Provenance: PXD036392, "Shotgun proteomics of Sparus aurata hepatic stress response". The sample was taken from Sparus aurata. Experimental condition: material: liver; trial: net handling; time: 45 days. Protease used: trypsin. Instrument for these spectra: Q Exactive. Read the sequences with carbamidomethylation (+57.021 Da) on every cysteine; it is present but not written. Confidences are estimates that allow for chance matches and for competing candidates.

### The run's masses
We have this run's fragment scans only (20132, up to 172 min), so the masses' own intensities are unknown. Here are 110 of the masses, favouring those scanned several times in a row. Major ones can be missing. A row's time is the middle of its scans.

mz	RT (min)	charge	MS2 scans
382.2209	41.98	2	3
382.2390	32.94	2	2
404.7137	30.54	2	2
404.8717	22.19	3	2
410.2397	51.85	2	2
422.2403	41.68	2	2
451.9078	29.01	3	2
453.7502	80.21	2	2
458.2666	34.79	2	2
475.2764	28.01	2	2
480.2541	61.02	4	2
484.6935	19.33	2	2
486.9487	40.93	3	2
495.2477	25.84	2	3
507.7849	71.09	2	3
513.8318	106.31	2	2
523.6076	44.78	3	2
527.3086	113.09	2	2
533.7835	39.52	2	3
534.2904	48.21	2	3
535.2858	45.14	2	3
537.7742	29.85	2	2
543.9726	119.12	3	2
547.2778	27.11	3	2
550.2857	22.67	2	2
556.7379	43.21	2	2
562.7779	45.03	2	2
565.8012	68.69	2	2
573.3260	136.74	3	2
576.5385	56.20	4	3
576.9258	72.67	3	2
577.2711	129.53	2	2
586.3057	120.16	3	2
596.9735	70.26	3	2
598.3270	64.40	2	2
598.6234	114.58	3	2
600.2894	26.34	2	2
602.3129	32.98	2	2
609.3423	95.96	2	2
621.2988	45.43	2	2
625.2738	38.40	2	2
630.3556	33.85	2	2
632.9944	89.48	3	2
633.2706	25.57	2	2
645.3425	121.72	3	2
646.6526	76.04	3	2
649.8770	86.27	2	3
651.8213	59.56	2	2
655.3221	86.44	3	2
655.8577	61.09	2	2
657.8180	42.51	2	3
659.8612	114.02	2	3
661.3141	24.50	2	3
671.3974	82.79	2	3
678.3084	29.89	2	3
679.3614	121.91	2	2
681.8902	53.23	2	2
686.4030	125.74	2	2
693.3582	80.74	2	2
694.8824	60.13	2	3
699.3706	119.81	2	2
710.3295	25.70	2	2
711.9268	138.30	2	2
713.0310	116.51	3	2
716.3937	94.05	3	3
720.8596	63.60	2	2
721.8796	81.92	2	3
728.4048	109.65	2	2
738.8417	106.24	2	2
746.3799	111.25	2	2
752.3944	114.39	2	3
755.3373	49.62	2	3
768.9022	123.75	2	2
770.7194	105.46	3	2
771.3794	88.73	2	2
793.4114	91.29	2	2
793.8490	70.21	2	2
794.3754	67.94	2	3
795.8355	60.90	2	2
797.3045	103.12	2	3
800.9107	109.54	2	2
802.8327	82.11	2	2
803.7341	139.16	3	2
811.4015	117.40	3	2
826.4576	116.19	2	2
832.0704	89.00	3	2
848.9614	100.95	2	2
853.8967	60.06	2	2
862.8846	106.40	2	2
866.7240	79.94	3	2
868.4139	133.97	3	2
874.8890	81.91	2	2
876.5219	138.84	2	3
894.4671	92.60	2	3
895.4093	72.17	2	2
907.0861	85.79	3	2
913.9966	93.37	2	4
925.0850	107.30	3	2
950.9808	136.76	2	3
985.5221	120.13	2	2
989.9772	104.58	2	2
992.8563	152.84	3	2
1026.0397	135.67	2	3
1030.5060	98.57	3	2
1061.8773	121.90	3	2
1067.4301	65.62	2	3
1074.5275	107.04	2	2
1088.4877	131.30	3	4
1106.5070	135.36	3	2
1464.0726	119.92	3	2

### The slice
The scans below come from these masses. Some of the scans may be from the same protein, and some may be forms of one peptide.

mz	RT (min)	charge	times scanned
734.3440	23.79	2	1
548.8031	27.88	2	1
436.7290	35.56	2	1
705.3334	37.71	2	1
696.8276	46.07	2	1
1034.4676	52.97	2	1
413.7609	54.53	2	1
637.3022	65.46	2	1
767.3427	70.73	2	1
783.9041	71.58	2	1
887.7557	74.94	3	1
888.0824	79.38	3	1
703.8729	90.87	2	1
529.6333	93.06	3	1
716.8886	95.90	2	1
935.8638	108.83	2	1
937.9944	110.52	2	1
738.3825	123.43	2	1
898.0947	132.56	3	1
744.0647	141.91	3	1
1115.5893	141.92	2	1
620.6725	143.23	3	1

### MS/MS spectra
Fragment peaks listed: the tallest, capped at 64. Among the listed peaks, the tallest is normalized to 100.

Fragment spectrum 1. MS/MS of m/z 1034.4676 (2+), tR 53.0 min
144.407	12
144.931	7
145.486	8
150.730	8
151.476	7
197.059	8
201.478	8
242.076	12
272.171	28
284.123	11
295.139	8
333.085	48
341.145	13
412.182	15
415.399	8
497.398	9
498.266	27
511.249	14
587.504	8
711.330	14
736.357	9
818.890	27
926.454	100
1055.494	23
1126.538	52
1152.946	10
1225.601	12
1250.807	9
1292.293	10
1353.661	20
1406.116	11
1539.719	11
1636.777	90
Explained peaks:
mz,ion
272.171,y2
284.123,int. PGE
333.085,b3
412.182,int. PGEQ
498.266,y4
511.249,int. PGEQV
711.330,y6-NH3
818.890,y15++
926.454,y8
1055.494,y9
1126.538,y10
1225.601,y11
1353.661,y12
1539.719,y14
1636.777,y15
Candidate sequences:
- GDCVPGEQVAEPTTEPEPR	99%
From: Protein AMBP (LOC115593154, A0A671WGZ9)

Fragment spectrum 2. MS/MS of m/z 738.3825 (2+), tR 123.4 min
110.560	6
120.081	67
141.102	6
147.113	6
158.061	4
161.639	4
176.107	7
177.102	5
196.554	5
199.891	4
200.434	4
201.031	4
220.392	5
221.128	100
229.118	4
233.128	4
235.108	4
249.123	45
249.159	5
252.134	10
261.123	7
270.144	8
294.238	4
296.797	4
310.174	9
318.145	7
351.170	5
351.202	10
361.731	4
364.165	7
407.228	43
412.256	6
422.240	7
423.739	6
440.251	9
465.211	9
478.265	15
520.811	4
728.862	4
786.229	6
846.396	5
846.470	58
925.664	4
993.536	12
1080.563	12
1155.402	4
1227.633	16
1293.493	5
Explained peaks:
mz,ion
120.081,imm. F
147.113,y1
221.128,a2
233.128,int. PY-CO
235.108,int. FS
249.123,b2
252.134,int. PAT-H2O
261.123,int. PY
270.144,int. PAT
310.174,y2
407.228,y3
423.739,y8++
440.251,int. PATVA
465.211,b4-H2O
478.265,y4
846.470,y8
993.536,y9
1080.563,y10
1227.633,y11
Candidate sequences:
- TFFSFPATVAPYK	99%
From: Glycine--tRNA ligase (GARS1, A0A671WEN4)

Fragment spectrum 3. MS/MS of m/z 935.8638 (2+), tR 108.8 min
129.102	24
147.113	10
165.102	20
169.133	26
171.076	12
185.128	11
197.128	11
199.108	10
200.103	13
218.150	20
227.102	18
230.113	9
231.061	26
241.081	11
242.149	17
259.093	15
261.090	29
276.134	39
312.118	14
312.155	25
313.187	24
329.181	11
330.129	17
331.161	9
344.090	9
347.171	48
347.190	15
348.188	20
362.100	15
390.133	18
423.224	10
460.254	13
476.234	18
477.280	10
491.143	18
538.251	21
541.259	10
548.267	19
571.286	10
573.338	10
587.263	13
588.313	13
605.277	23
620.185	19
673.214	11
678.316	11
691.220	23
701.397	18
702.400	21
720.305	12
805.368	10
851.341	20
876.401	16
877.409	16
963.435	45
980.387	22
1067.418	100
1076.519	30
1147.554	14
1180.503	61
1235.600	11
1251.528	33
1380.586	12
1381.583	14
Explained peaks:
mz,ion
129.102,y1-H2O
147.113,y1
218.150,y2
231.061,b2
312.118,int. EEA-H2O
329.181,y3-H2O
330.129,int. EEA
344.090,b3-H2O
347.190,y3
362.100,b3
390.133,int. MEE
476.234,y4
491.143,b4
587.263,y5-H2O
605.277,y5
620.185,b5
673.214,b6-H2O
691.220,b6
720.305,y6
851.341,y7
980.387,y8
1067.418,y9
1180.503,y10
1251.528,y11
1380.586,y12
1381.583,y12 13C
Candidate sequences:
- DDMEEALSEMDEEEAK	99%
From: Calreticulin (calr3b, A0A671YXA4)

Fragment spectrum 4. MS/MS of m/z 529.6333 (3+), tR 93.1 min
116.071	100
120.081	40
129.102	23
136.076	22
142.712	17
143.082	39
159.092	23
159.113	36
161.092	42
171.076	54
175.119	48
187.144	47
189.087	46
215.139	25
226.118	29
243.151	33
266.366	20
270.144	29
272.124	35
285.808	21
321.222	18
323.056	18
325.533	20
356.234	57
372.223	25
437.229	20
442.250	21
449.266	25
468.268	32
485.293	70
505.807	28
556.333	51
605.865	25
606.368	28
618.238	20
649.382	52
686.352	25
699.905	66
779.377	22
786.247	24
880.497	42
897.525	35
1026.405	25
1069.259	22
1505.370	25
Explained peaks:
mz,ion
161.092,a2
171.076,b2-H2O
175.119,y1
187.144,int. TI-CO
189.087,b2
215.139,int. TI
243.151,y4++
272.124,b3-H2O
356.234,y6++
449.266,y8++
468.268,y4-NH3
485.293,y4
505.807,y9++
556.333,y10++
605.865,y11++
606.368,y11++ 13C
649.382,y12++
699.905,y13++
880.497,y8-NH3
897.525,y8
Candidate sequences:
- STTSVTIADLLPGRR	99%
From: Fibronectin (FN1, A0A671XPU4)

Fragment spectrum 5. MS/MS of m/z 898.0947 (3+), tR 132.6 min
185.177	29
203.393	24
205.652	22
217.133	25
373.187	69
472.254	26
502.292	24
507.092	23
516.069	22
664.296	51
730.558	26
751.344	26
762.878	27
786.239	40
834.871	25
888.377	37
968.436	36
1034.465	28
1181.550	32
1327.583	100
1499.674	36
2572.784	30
Explained peaks:
mz,ion
373.187,int. PFQ
472.254,int. PFQV
664.296,y11++
834.871,y14-NH3++
888.377,y7
968.436,y16++
1327.583,y11
1499.674,y13
Candidate sequences:
- IATPFQVYSWTAPQVDHAMDCVR	60%
From: Clustered mitochondria protein homolog (CLUH, A0A671XM97), if the peptide is right

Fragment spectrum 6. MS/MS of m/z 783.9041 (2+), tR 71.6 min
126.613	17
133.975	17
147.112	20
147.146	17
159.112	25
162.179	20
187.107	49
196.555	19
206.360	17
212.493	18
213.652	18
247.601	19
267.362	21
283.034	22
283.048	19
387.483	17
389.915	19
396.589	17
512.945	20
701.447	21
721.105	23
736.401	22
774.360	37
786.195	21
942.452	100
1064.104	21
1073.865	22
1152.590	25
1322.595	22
Explained peaks:
mz,ion
147.112,y1
159.112,a2
187.107,b2
774.360,y8
942.452,y10
1152.590,y12
Candidate sequences:
- SVIDPIPAPEGDAASK	90%
From: non-specific serine/threonine protein kinase (PAK2, A0A671VCP9)

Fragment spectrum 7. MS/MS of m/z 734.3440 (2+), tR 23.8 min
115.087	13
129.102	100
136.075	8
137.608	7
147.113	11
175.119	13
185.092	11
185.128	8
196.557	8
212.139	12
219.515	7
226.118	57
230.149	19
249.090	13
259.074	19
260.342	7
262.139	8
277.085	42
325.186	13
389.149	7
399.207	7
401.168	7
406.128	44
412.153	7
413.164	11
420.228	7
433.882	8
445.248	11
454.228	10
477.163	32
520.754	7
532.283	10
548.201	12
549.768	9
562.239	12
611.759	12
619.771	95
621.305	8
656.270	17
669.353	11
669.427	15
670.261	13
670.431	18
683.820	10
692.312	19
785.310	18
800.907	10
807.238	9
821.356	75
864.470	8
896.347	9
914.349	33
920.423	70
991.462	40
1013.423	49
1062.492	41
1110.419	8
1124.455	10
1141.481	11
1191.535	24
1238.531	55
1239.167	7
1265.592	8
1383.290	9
Explained peaks:
mz,ion
129.102,y1-H2O
147.113,y1
212.139,b2-H2O
230.149,b2
262.139,y2
325.186,int. PQV
454.228,int. PQVE
562.239,y9-H2O++
619.771,y10++
656.270,y5
683.820,y11++
785.310,y6
896.347,y7-H2O
914.349,y7
1013.423,y8
1124.455,y9-NH3
1141.481,y9
1238.531,y10
Candidate sequences:
- TKPQVEESCFDK	99%
From: Fibronectin (FN1, A0A671XPU4)
Probable second peptide in the scan: M(ox)EEAAVECSGNVR, 2+, precursor 734.31. Ions: y1 175.119, b2 277.085, b3 406.128, y4 445.248, b4 477.163, y5 532.283, b5 548.201, y6 692.312, y7 821.356, y8 920.423, y9 991.462, y10 1062.492, y11 1191.535

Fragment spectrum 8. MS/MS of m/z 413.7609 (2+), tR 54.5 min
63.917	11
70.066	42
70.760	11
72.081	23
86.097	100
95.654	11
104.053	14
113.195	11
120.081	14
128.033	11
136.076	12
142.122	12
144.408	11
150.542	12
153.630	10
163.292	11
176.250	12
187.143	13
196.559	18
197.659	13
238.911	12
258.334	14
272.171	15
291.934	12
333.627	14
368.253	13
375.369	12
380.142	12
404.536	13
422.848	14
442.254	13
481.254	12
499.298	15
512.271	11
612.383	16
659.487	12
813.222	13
Explained peaks:
mz,ion
70.066,imm. P
86.097,imm. L/I
187.143,a2
272.171,y2
499.298,y4
612.383,y5
Candidate sequences:
- LTLLNPR	95%
From: ATP-citrate synthase (ACLY, A0A671XM43)

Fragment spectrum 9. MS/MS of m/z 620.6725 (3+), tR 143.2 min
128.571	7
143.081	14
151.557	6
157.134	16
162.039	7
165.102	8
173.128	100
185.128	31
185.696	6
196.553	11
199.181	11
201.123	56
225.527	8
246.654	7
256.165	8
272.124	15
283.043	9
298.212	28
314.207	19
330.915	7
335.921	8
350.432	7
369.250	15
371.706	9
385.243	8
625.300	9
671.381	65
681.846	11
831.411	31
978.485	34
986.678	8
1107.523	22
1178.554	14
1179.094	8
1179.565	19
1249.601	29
Explained peaks:
mz,ion
143.081,int. AA
157.134,int. LA-CO
173.128,a2
185.128,int. LA
201.123,b2
256.165,int. IAA
272.124,int. AAE
298.212,int. LLA
314.207,b3
369.250,int. ALIA
385.243,b4
625.300,y11++
671.381,y6
681.846,y12++
831.411,y7
978.485,y8
1107.523,y9
1178.554,y10
1179.565,y10 13C
1249.601,y11
Candidate sequences:
- SLLALIAAEFCPSSRPK	99%
From: Valine--tRNA ligase (VARS1, A0A671YKS2)

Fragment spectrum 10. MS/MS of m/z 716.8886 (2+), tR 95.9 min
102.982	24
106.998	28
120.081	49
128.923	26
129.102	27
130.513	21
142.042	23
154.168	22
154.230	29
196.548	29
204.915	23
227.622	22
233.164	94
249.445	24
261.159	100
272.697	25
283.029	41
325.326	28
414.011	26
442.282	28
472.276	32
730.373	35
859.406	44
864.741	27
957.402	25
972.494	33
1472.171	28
Explained peaks:
mz,ion
120.081,imm. F
129.102,y1-H2O
233.164,a2
261.159,b2
472.276,y4
730.373,y7
859.406,y8
972.494,y9
Candidate sequences:
- LFLSIEGSNPVEK	90%
From: Fibronectin (FN1, A0A671XPU4)

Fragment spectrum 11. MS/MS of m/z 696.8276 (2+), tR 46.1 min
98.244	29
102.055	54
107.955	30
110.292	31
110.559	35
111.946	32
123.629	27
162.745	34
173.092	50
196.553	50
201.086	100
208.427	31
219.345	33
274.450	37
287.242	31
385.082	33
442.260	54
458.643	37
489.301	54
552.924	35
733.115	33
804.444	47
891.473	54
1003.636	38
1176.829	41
Explained peaks:
mz,ion
102.055,imm. E
173.092,a2
201.086,b2
489.301,y5
804.444,y8
891.473,y9
Candidate sequences:
- AEGDESSEVSAALK	90%
From: Apolipoprotein B (APOB, A0A671VIR8)

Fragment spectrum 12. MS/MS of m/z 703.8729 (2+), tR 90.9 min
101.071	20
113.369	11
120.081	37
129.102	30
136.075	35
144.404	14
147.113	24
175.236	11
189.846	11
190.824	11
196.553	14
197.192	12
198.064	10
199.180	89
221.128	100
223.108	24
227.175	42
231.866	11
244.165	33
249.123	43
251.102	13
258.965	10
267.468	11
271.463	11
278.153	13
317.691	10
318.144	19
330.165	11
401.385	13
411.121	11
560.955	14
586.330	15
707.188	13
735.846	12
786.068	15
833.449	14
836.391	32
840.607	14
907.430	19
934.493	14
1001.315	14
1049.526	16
Explained peaks:
mz,ion
129.102,y1-H2O
147.113,y1
199.180,a2
227.175,b2
278.153,y2
833.449,y8
934.493,y9
1049.526,y10
Candidate sequences:
- LIMDTTLNGAVMK	99%
From: 15-hydroxyprostaglandin dehydrogenase [NAD(+)] (hpgd, A0A671U0X7)

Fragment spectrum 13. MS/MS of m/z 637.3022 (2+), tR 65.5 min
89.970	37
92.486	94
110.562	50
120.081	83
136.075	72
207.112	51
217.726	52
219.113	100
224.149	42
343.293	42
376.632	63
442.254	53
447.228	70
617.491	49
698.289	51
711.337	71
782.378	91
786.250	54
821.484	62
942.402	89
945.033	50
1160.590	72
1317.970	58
Explained peaks:
mz,ion
120.081,imm. F
136.075,imm. Y
219.113,b2
447.228,y4
711.337,y6
782.378,y7
942.402,y8
Candidate sequences:
- FALCAYTSQGR	99%
From: Valine--tRNA ligase (VARS1, A0A671YKS2)

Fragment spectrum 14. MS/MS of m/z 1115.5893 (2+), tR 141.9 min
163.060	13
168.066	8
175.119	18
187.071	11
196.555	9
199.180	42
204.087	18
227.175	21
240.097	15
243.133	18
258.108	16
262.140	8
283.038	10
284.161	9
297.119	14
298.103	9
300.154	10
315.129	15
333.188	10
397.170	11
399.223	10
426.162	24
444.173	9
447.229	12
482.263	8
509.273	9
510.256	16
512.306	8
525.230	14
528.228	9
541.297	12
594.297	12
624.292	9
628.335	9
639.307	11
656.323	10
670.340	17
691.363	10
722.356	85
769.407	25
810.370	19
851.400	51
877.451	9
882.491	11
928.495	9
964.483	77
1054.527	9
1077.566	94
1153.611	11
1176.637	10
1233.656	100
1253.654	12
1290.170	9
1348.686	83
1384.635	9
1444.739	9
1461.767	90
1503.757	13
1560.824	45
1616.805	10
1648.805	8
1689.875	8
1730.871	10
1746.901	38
Explained peaks:
mz,ion
175.119,y1
187.071,int. GE
199.180,a2
227.175,b2
240.097,int. EQ-H2O
243.133,int. IE
258.108,int. EQ
297.119,int. EQG-H2O
300.154,int. LEG
315.129,int. EQG
333.188,y3
399.223,int. GEVL
444.173,int. EQGE
447.229,y4
541.297,b5
594.297,y5
670.340,b6
722.356,y7
769.407,b7
851.400,y8
882.491,b8
964.483,y9
1077.566,y10
1153.611,b11
1176.637,y11
1233.656,y12
1348.686,y13
1444.739,y14-NH3
1461.767,y14
1560.824,y15
1689.875,y16
1746.901,y17
Candidate sequences:
- LIEQGEVLDGVILEGAFNSAR	99%
From: Monoacylglycerol lipase ABHD12b (ABHD12b, A0A023I9E1)

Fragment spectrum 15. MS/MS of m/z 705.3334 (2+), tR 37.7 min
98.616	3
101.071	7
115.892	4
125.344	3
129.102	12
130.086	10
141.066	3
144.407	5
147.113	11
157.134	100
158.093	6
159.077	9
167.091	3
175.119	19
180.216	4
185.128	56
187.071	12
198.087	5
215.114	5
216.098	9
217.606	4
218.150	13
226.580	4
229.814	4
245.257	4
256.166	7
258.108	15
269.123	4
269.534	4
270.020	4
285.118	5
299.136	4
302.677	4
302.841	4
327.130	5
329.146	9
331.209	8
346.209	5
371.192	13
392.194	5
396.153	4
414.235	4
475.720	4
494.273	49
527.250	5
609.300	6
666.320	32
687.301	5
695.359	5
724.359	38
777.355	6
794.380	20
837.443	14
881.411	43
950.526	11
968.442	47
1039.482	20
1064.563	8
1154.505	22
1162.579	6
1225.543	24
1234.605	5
Explained peaks:
mz,ion
101.071,imm. Q
141.066,int. AS-H2O
157.134,a2
158.093,y1-NH3
159.077,int. AS
175.119,y1
185.128,b2
187.071,int. AD
198.087,int. SQ-H2O
216.098,int. SQ
256.166,b3
258.108,int. ADA
331.209,y3
371.192,b4
475.720,y9-H2O++
494.273,y4
609.300,y5
666.320,y6
777.355,y7-NH3
794.380,y7
881.411,y8
968.442,y9
1039.482,y10
1154.505,y11
1225.543,y12
Candidate sequences:
- AIADASSQGDYGVR	99%
From: 15-hydroxyprostaglandin dehydrogenase [NAD(+)] (hpgd, A0A671U0X7)

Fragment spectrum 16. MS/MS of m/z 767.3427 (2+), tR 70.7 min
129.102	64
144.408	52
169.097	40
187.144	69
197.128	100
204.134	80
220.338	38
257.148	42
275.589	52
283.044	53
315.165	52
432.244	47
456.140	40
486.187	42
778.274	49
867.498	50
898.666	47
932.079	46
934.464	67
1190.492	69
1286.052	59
Explained peaks:
mz,ion
129.102,y1-H2O
187.144,a2
197.128,b2-H2O
204.134,y2
315.165,y3-H2O
432.244,y4
1190.492,y10
Candidate sequences:
- LTEDGM(ox)FYEVEGK	90%
From: Translationally-controlled tumor protein homolog (TPT1, A0A671WRH3)

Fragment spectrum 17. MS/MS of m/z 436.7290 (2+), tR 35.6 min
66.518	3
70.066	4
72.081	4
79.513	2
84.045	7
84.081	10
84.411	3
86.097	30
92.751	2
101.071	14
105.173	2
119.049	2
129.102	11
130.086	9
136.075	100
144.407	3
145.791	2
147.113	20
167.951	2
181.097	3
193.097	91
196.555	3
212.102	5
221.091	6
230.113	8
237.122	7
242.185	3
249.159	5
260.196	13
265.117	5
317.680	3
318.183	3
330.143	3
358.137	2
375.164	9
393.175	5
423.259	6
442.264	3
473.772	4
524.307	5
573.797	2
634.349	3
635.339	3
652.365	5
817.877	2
Explained peaks:
mz,ion
84.045,imm. Q-NH3
84.081,imm. K-NH3
86.097,imm. L/I
101.071,imm. Q
129.102,y1-H2O
130.086,y1-NH3
136.075,imm. Y
147.113,y1
193.097,a2
212.102,int. QT-H2O
221.091,b2
230.113,int. QT
237.122,int. TY-CO
242.185,y2-H2O
260.196,y2
265.117,int. TY
317.680,y5-H2O++
375.164,int. YQT-H2O
393.175,int. YQT
423.259,y3
524.307,y4
634.349,y5-H2O
635.339,y5-NH3
652.365,y5
Candidate sequences:
- GYQTYIK	99%
From: Translationally-controlled tumor protein homolog (TPT1, A0A671WRH3)

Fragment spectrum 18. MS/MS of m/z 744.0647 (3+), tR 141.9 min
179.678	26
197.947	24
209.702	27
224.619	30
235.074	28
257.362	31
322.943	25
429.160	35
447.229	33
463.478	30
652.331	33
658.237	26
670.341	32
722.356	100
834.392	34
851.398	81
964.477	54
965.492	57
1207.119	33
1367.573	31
Same neutral mass as scan 14, in a different charge state and at about the same time. The peaks in common include scan 14's b6, y4, y7, y8 and y9.
Explained peaks:
mz,ion
447.229,y4
652.331,b6-H2O
670.341,b6
722.356,y7
851.398,y8
964.477,y9
Candidate sequences:
- LIEQGEVLDGVILEGAFNSAR	90%
From: Monoacylglycerol lipase ABHD12b (ABHD12b, A0A023I9E1)

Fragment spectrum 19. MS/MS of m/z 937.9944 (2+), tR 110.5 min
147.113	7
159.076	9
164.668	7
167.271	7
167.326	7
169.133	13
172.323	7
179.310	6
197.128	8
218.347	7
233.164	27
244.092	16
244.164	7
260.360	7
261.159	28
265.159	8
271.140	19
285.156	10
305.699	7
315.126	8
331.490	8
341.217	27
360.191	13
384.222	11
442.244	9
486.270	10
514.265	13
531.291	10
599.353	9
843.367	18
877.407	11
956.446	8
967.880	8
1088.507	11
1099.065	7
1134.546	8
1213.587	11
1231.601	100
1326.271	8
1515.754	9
Explained peaks:
mz,ion
147.113,y1
159.076,int. TG
233.164,a2
261.159,b2
271.140,int. VGN
285.156,int. GNL
384.222,int. VGNL
514.265,b5-NH3
531.291,b5
877.407,y7
1134.546,y10
1213.587,y11-H2O
1231.601,y11
1515.754,y14
Candidate sequences:
- LFVGNLPTGVTEEELEK	90%
From: RRM domain-containing protein (A0A671VM06)

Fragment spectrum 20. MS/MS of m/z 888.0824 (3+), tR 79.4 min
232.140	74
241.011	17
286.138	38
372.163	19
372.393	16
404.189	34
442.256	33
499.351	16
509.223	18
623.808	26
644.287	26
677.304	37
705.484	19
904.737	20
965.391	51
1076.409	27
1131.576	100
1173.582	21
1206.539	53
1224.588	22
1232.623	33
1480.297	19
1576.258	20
Explained peaks:
mz,ion
232.140,y2
286.138,b3
404.189,y4
677.304,y6
965.391,y8
1206.539,y10
Candidate sequences:
- IGDTWTKPDASGQVLQCQCLGN(deam)GR	90%
From: Fibronectin (FN1, A0A671XPU4)

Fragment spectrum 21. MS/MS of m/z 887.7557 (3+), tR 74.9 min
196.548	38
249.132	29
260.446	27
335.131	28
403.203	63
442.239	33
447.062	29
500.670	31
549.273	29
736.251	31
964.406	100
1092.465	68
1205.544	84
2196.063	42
Relative to scan 20, the neutral mass is about 0.98 Da lighter. Shifted by that mass: that scan's y4 to 403.203, y8 to 964.406, y10 to 1205.544.
Explained peaks:
mz,ion
403.203,y4
964.406,y8
1092.465,y9
1205.544,y10
Candidate sequences:
- IGDTWTKPDASGQVLQCQCLGNGR	60%
From: Fibronectin (FN1, A0A671XPU4), if the peptide is right

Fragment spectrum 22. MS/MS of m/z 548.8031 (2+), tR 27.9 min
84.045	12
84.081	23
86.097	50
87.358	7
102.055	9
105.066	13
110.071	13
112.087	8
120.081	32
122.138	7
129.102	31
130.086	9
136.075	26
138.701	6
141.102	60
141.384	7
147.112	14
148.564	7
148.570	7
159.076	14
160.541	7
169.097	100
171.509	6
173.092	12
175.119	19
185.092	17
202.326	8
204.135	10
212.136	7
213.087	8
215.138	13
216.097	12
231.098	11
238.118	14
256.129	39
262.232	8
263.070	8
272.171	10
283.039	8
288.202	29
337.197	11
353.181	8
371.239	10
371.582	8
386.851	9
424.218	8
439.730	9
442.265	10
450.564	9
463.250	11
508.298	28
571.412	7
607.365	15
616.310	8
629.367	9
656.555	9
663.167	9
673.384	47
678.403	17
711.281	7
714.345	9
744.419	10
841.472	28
Explained peaks:
mz,ion
84.081,imm. K-NH3
86.097,imm. L/I
129.102,y1-H2O
130.086,y1-NH3
141.102,a2
147.112,y1
159.076,int. AS
169.097,b2
173.092,int. AT
185.092,int. SP
204.135,y2
238.118,b3-H2O
256.129,b3
337.197,y7++
353.181,b4
424.218,b5
463.250,y5
673.384,y7
744.419,y8
841.472,y9
Candidate sequences:
- PASPAPLSATGK	99%
From: Zgc:158868 (zgc:158868, A0A671Y4L5)

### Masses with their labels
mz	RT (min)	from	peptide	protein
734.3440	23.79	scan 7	TKPQVEESCFDK	FN1
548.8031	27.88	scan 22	PASPAPLSATGK	Zgc:158868 (A0A671Y4L5)
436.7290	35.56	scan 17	GYQTYIK	TPT1
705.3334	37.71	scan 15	AIADASSQGDYGVR	hpgd
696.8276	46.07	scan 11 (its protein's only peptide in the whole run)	AEGDESSEVSAALK	APOB (rests on one peptide)
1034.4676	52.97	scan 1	GDCVPGEQVAEPTTEPEPR	Protein AMBP (A0A671WGZ9)
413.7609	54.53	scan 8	LTLLNPR	ACLY
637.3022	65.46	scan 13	FALCAYTSQGR	VARS1
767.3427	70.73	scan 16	LTEDGM(ox)FYEVEGK	TPT1
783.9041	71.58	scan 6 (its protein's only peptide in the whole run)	SVIDPIPAPEGDAASK	PAK2 (rests on one peptide)
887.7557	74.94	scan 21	IGDTWTKPDASGQVLQCQCLGNGR (uncertain)	FN1, if the peptide is right
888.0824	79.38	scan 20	IGDTWTKPDASGQVLQCQCLGN(deam)GR	FN1
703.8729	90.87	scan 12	LIMDTTLNGAVMK	hpgd
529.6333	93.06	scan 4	STTSVTIADLLPGRR	FN1
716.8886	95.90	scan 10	LFLSIEGSNPVEK	FN1
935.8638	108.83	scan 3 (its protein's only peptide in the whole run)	DDMEEALSEMDEEEAK	calr3b (rests on one peptide)
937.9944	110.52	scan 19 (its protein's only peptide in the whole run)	LFVGNLPTGVTEEELEK	RRM domain-containing protein (A0A671VM06) (rests on one peptide)
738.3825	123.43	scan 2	TFFSFPATVAPYK	GARS1
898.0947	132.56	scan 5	IATPFQVYSWTAPQVDHAMDCVR (uncertain)	CLUH, if the peptide is right
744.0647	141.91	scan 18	LIEQGEVLDGVILEGAFNSAR	ABHD12b
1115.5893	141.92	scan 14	LIEQGEVLDGVILEGAFNSAR	ABHD12b
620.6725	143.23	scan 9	SLLALIAAEFCPSSRPK	VARS1

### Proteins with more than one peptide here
- Scans 4, 7, 10 and 20: 4 peptides of Fibronectin (FN1, A0A671XPU4). These scans cover residues 87-98, 240-263, 748-762 and 1008-1020 of its 2413 residues. Scan 21 may belong here too.
- Scans 9 and 13: 2 peptides of Valine--tRNA ligase (VARS1, A0A671YKS2). These scans cover residues 15-31 and 931-941 of its 1277 residues.
- Scans 12 and 15: 2 peptides of 15-hydroxyprostaglandin dehydrogenase [NAD(+)] (hpgd, A0A671U0X7). These scans cover residues 164-177 and 232-244 of its 261 residues.
- Scans 16 and 17: 2 peptides of Translationally-controlled tumor protein homolog (TPT1, A0A671WRH3). These scans cover residues 22-34 and 85-91 of its 170 residues.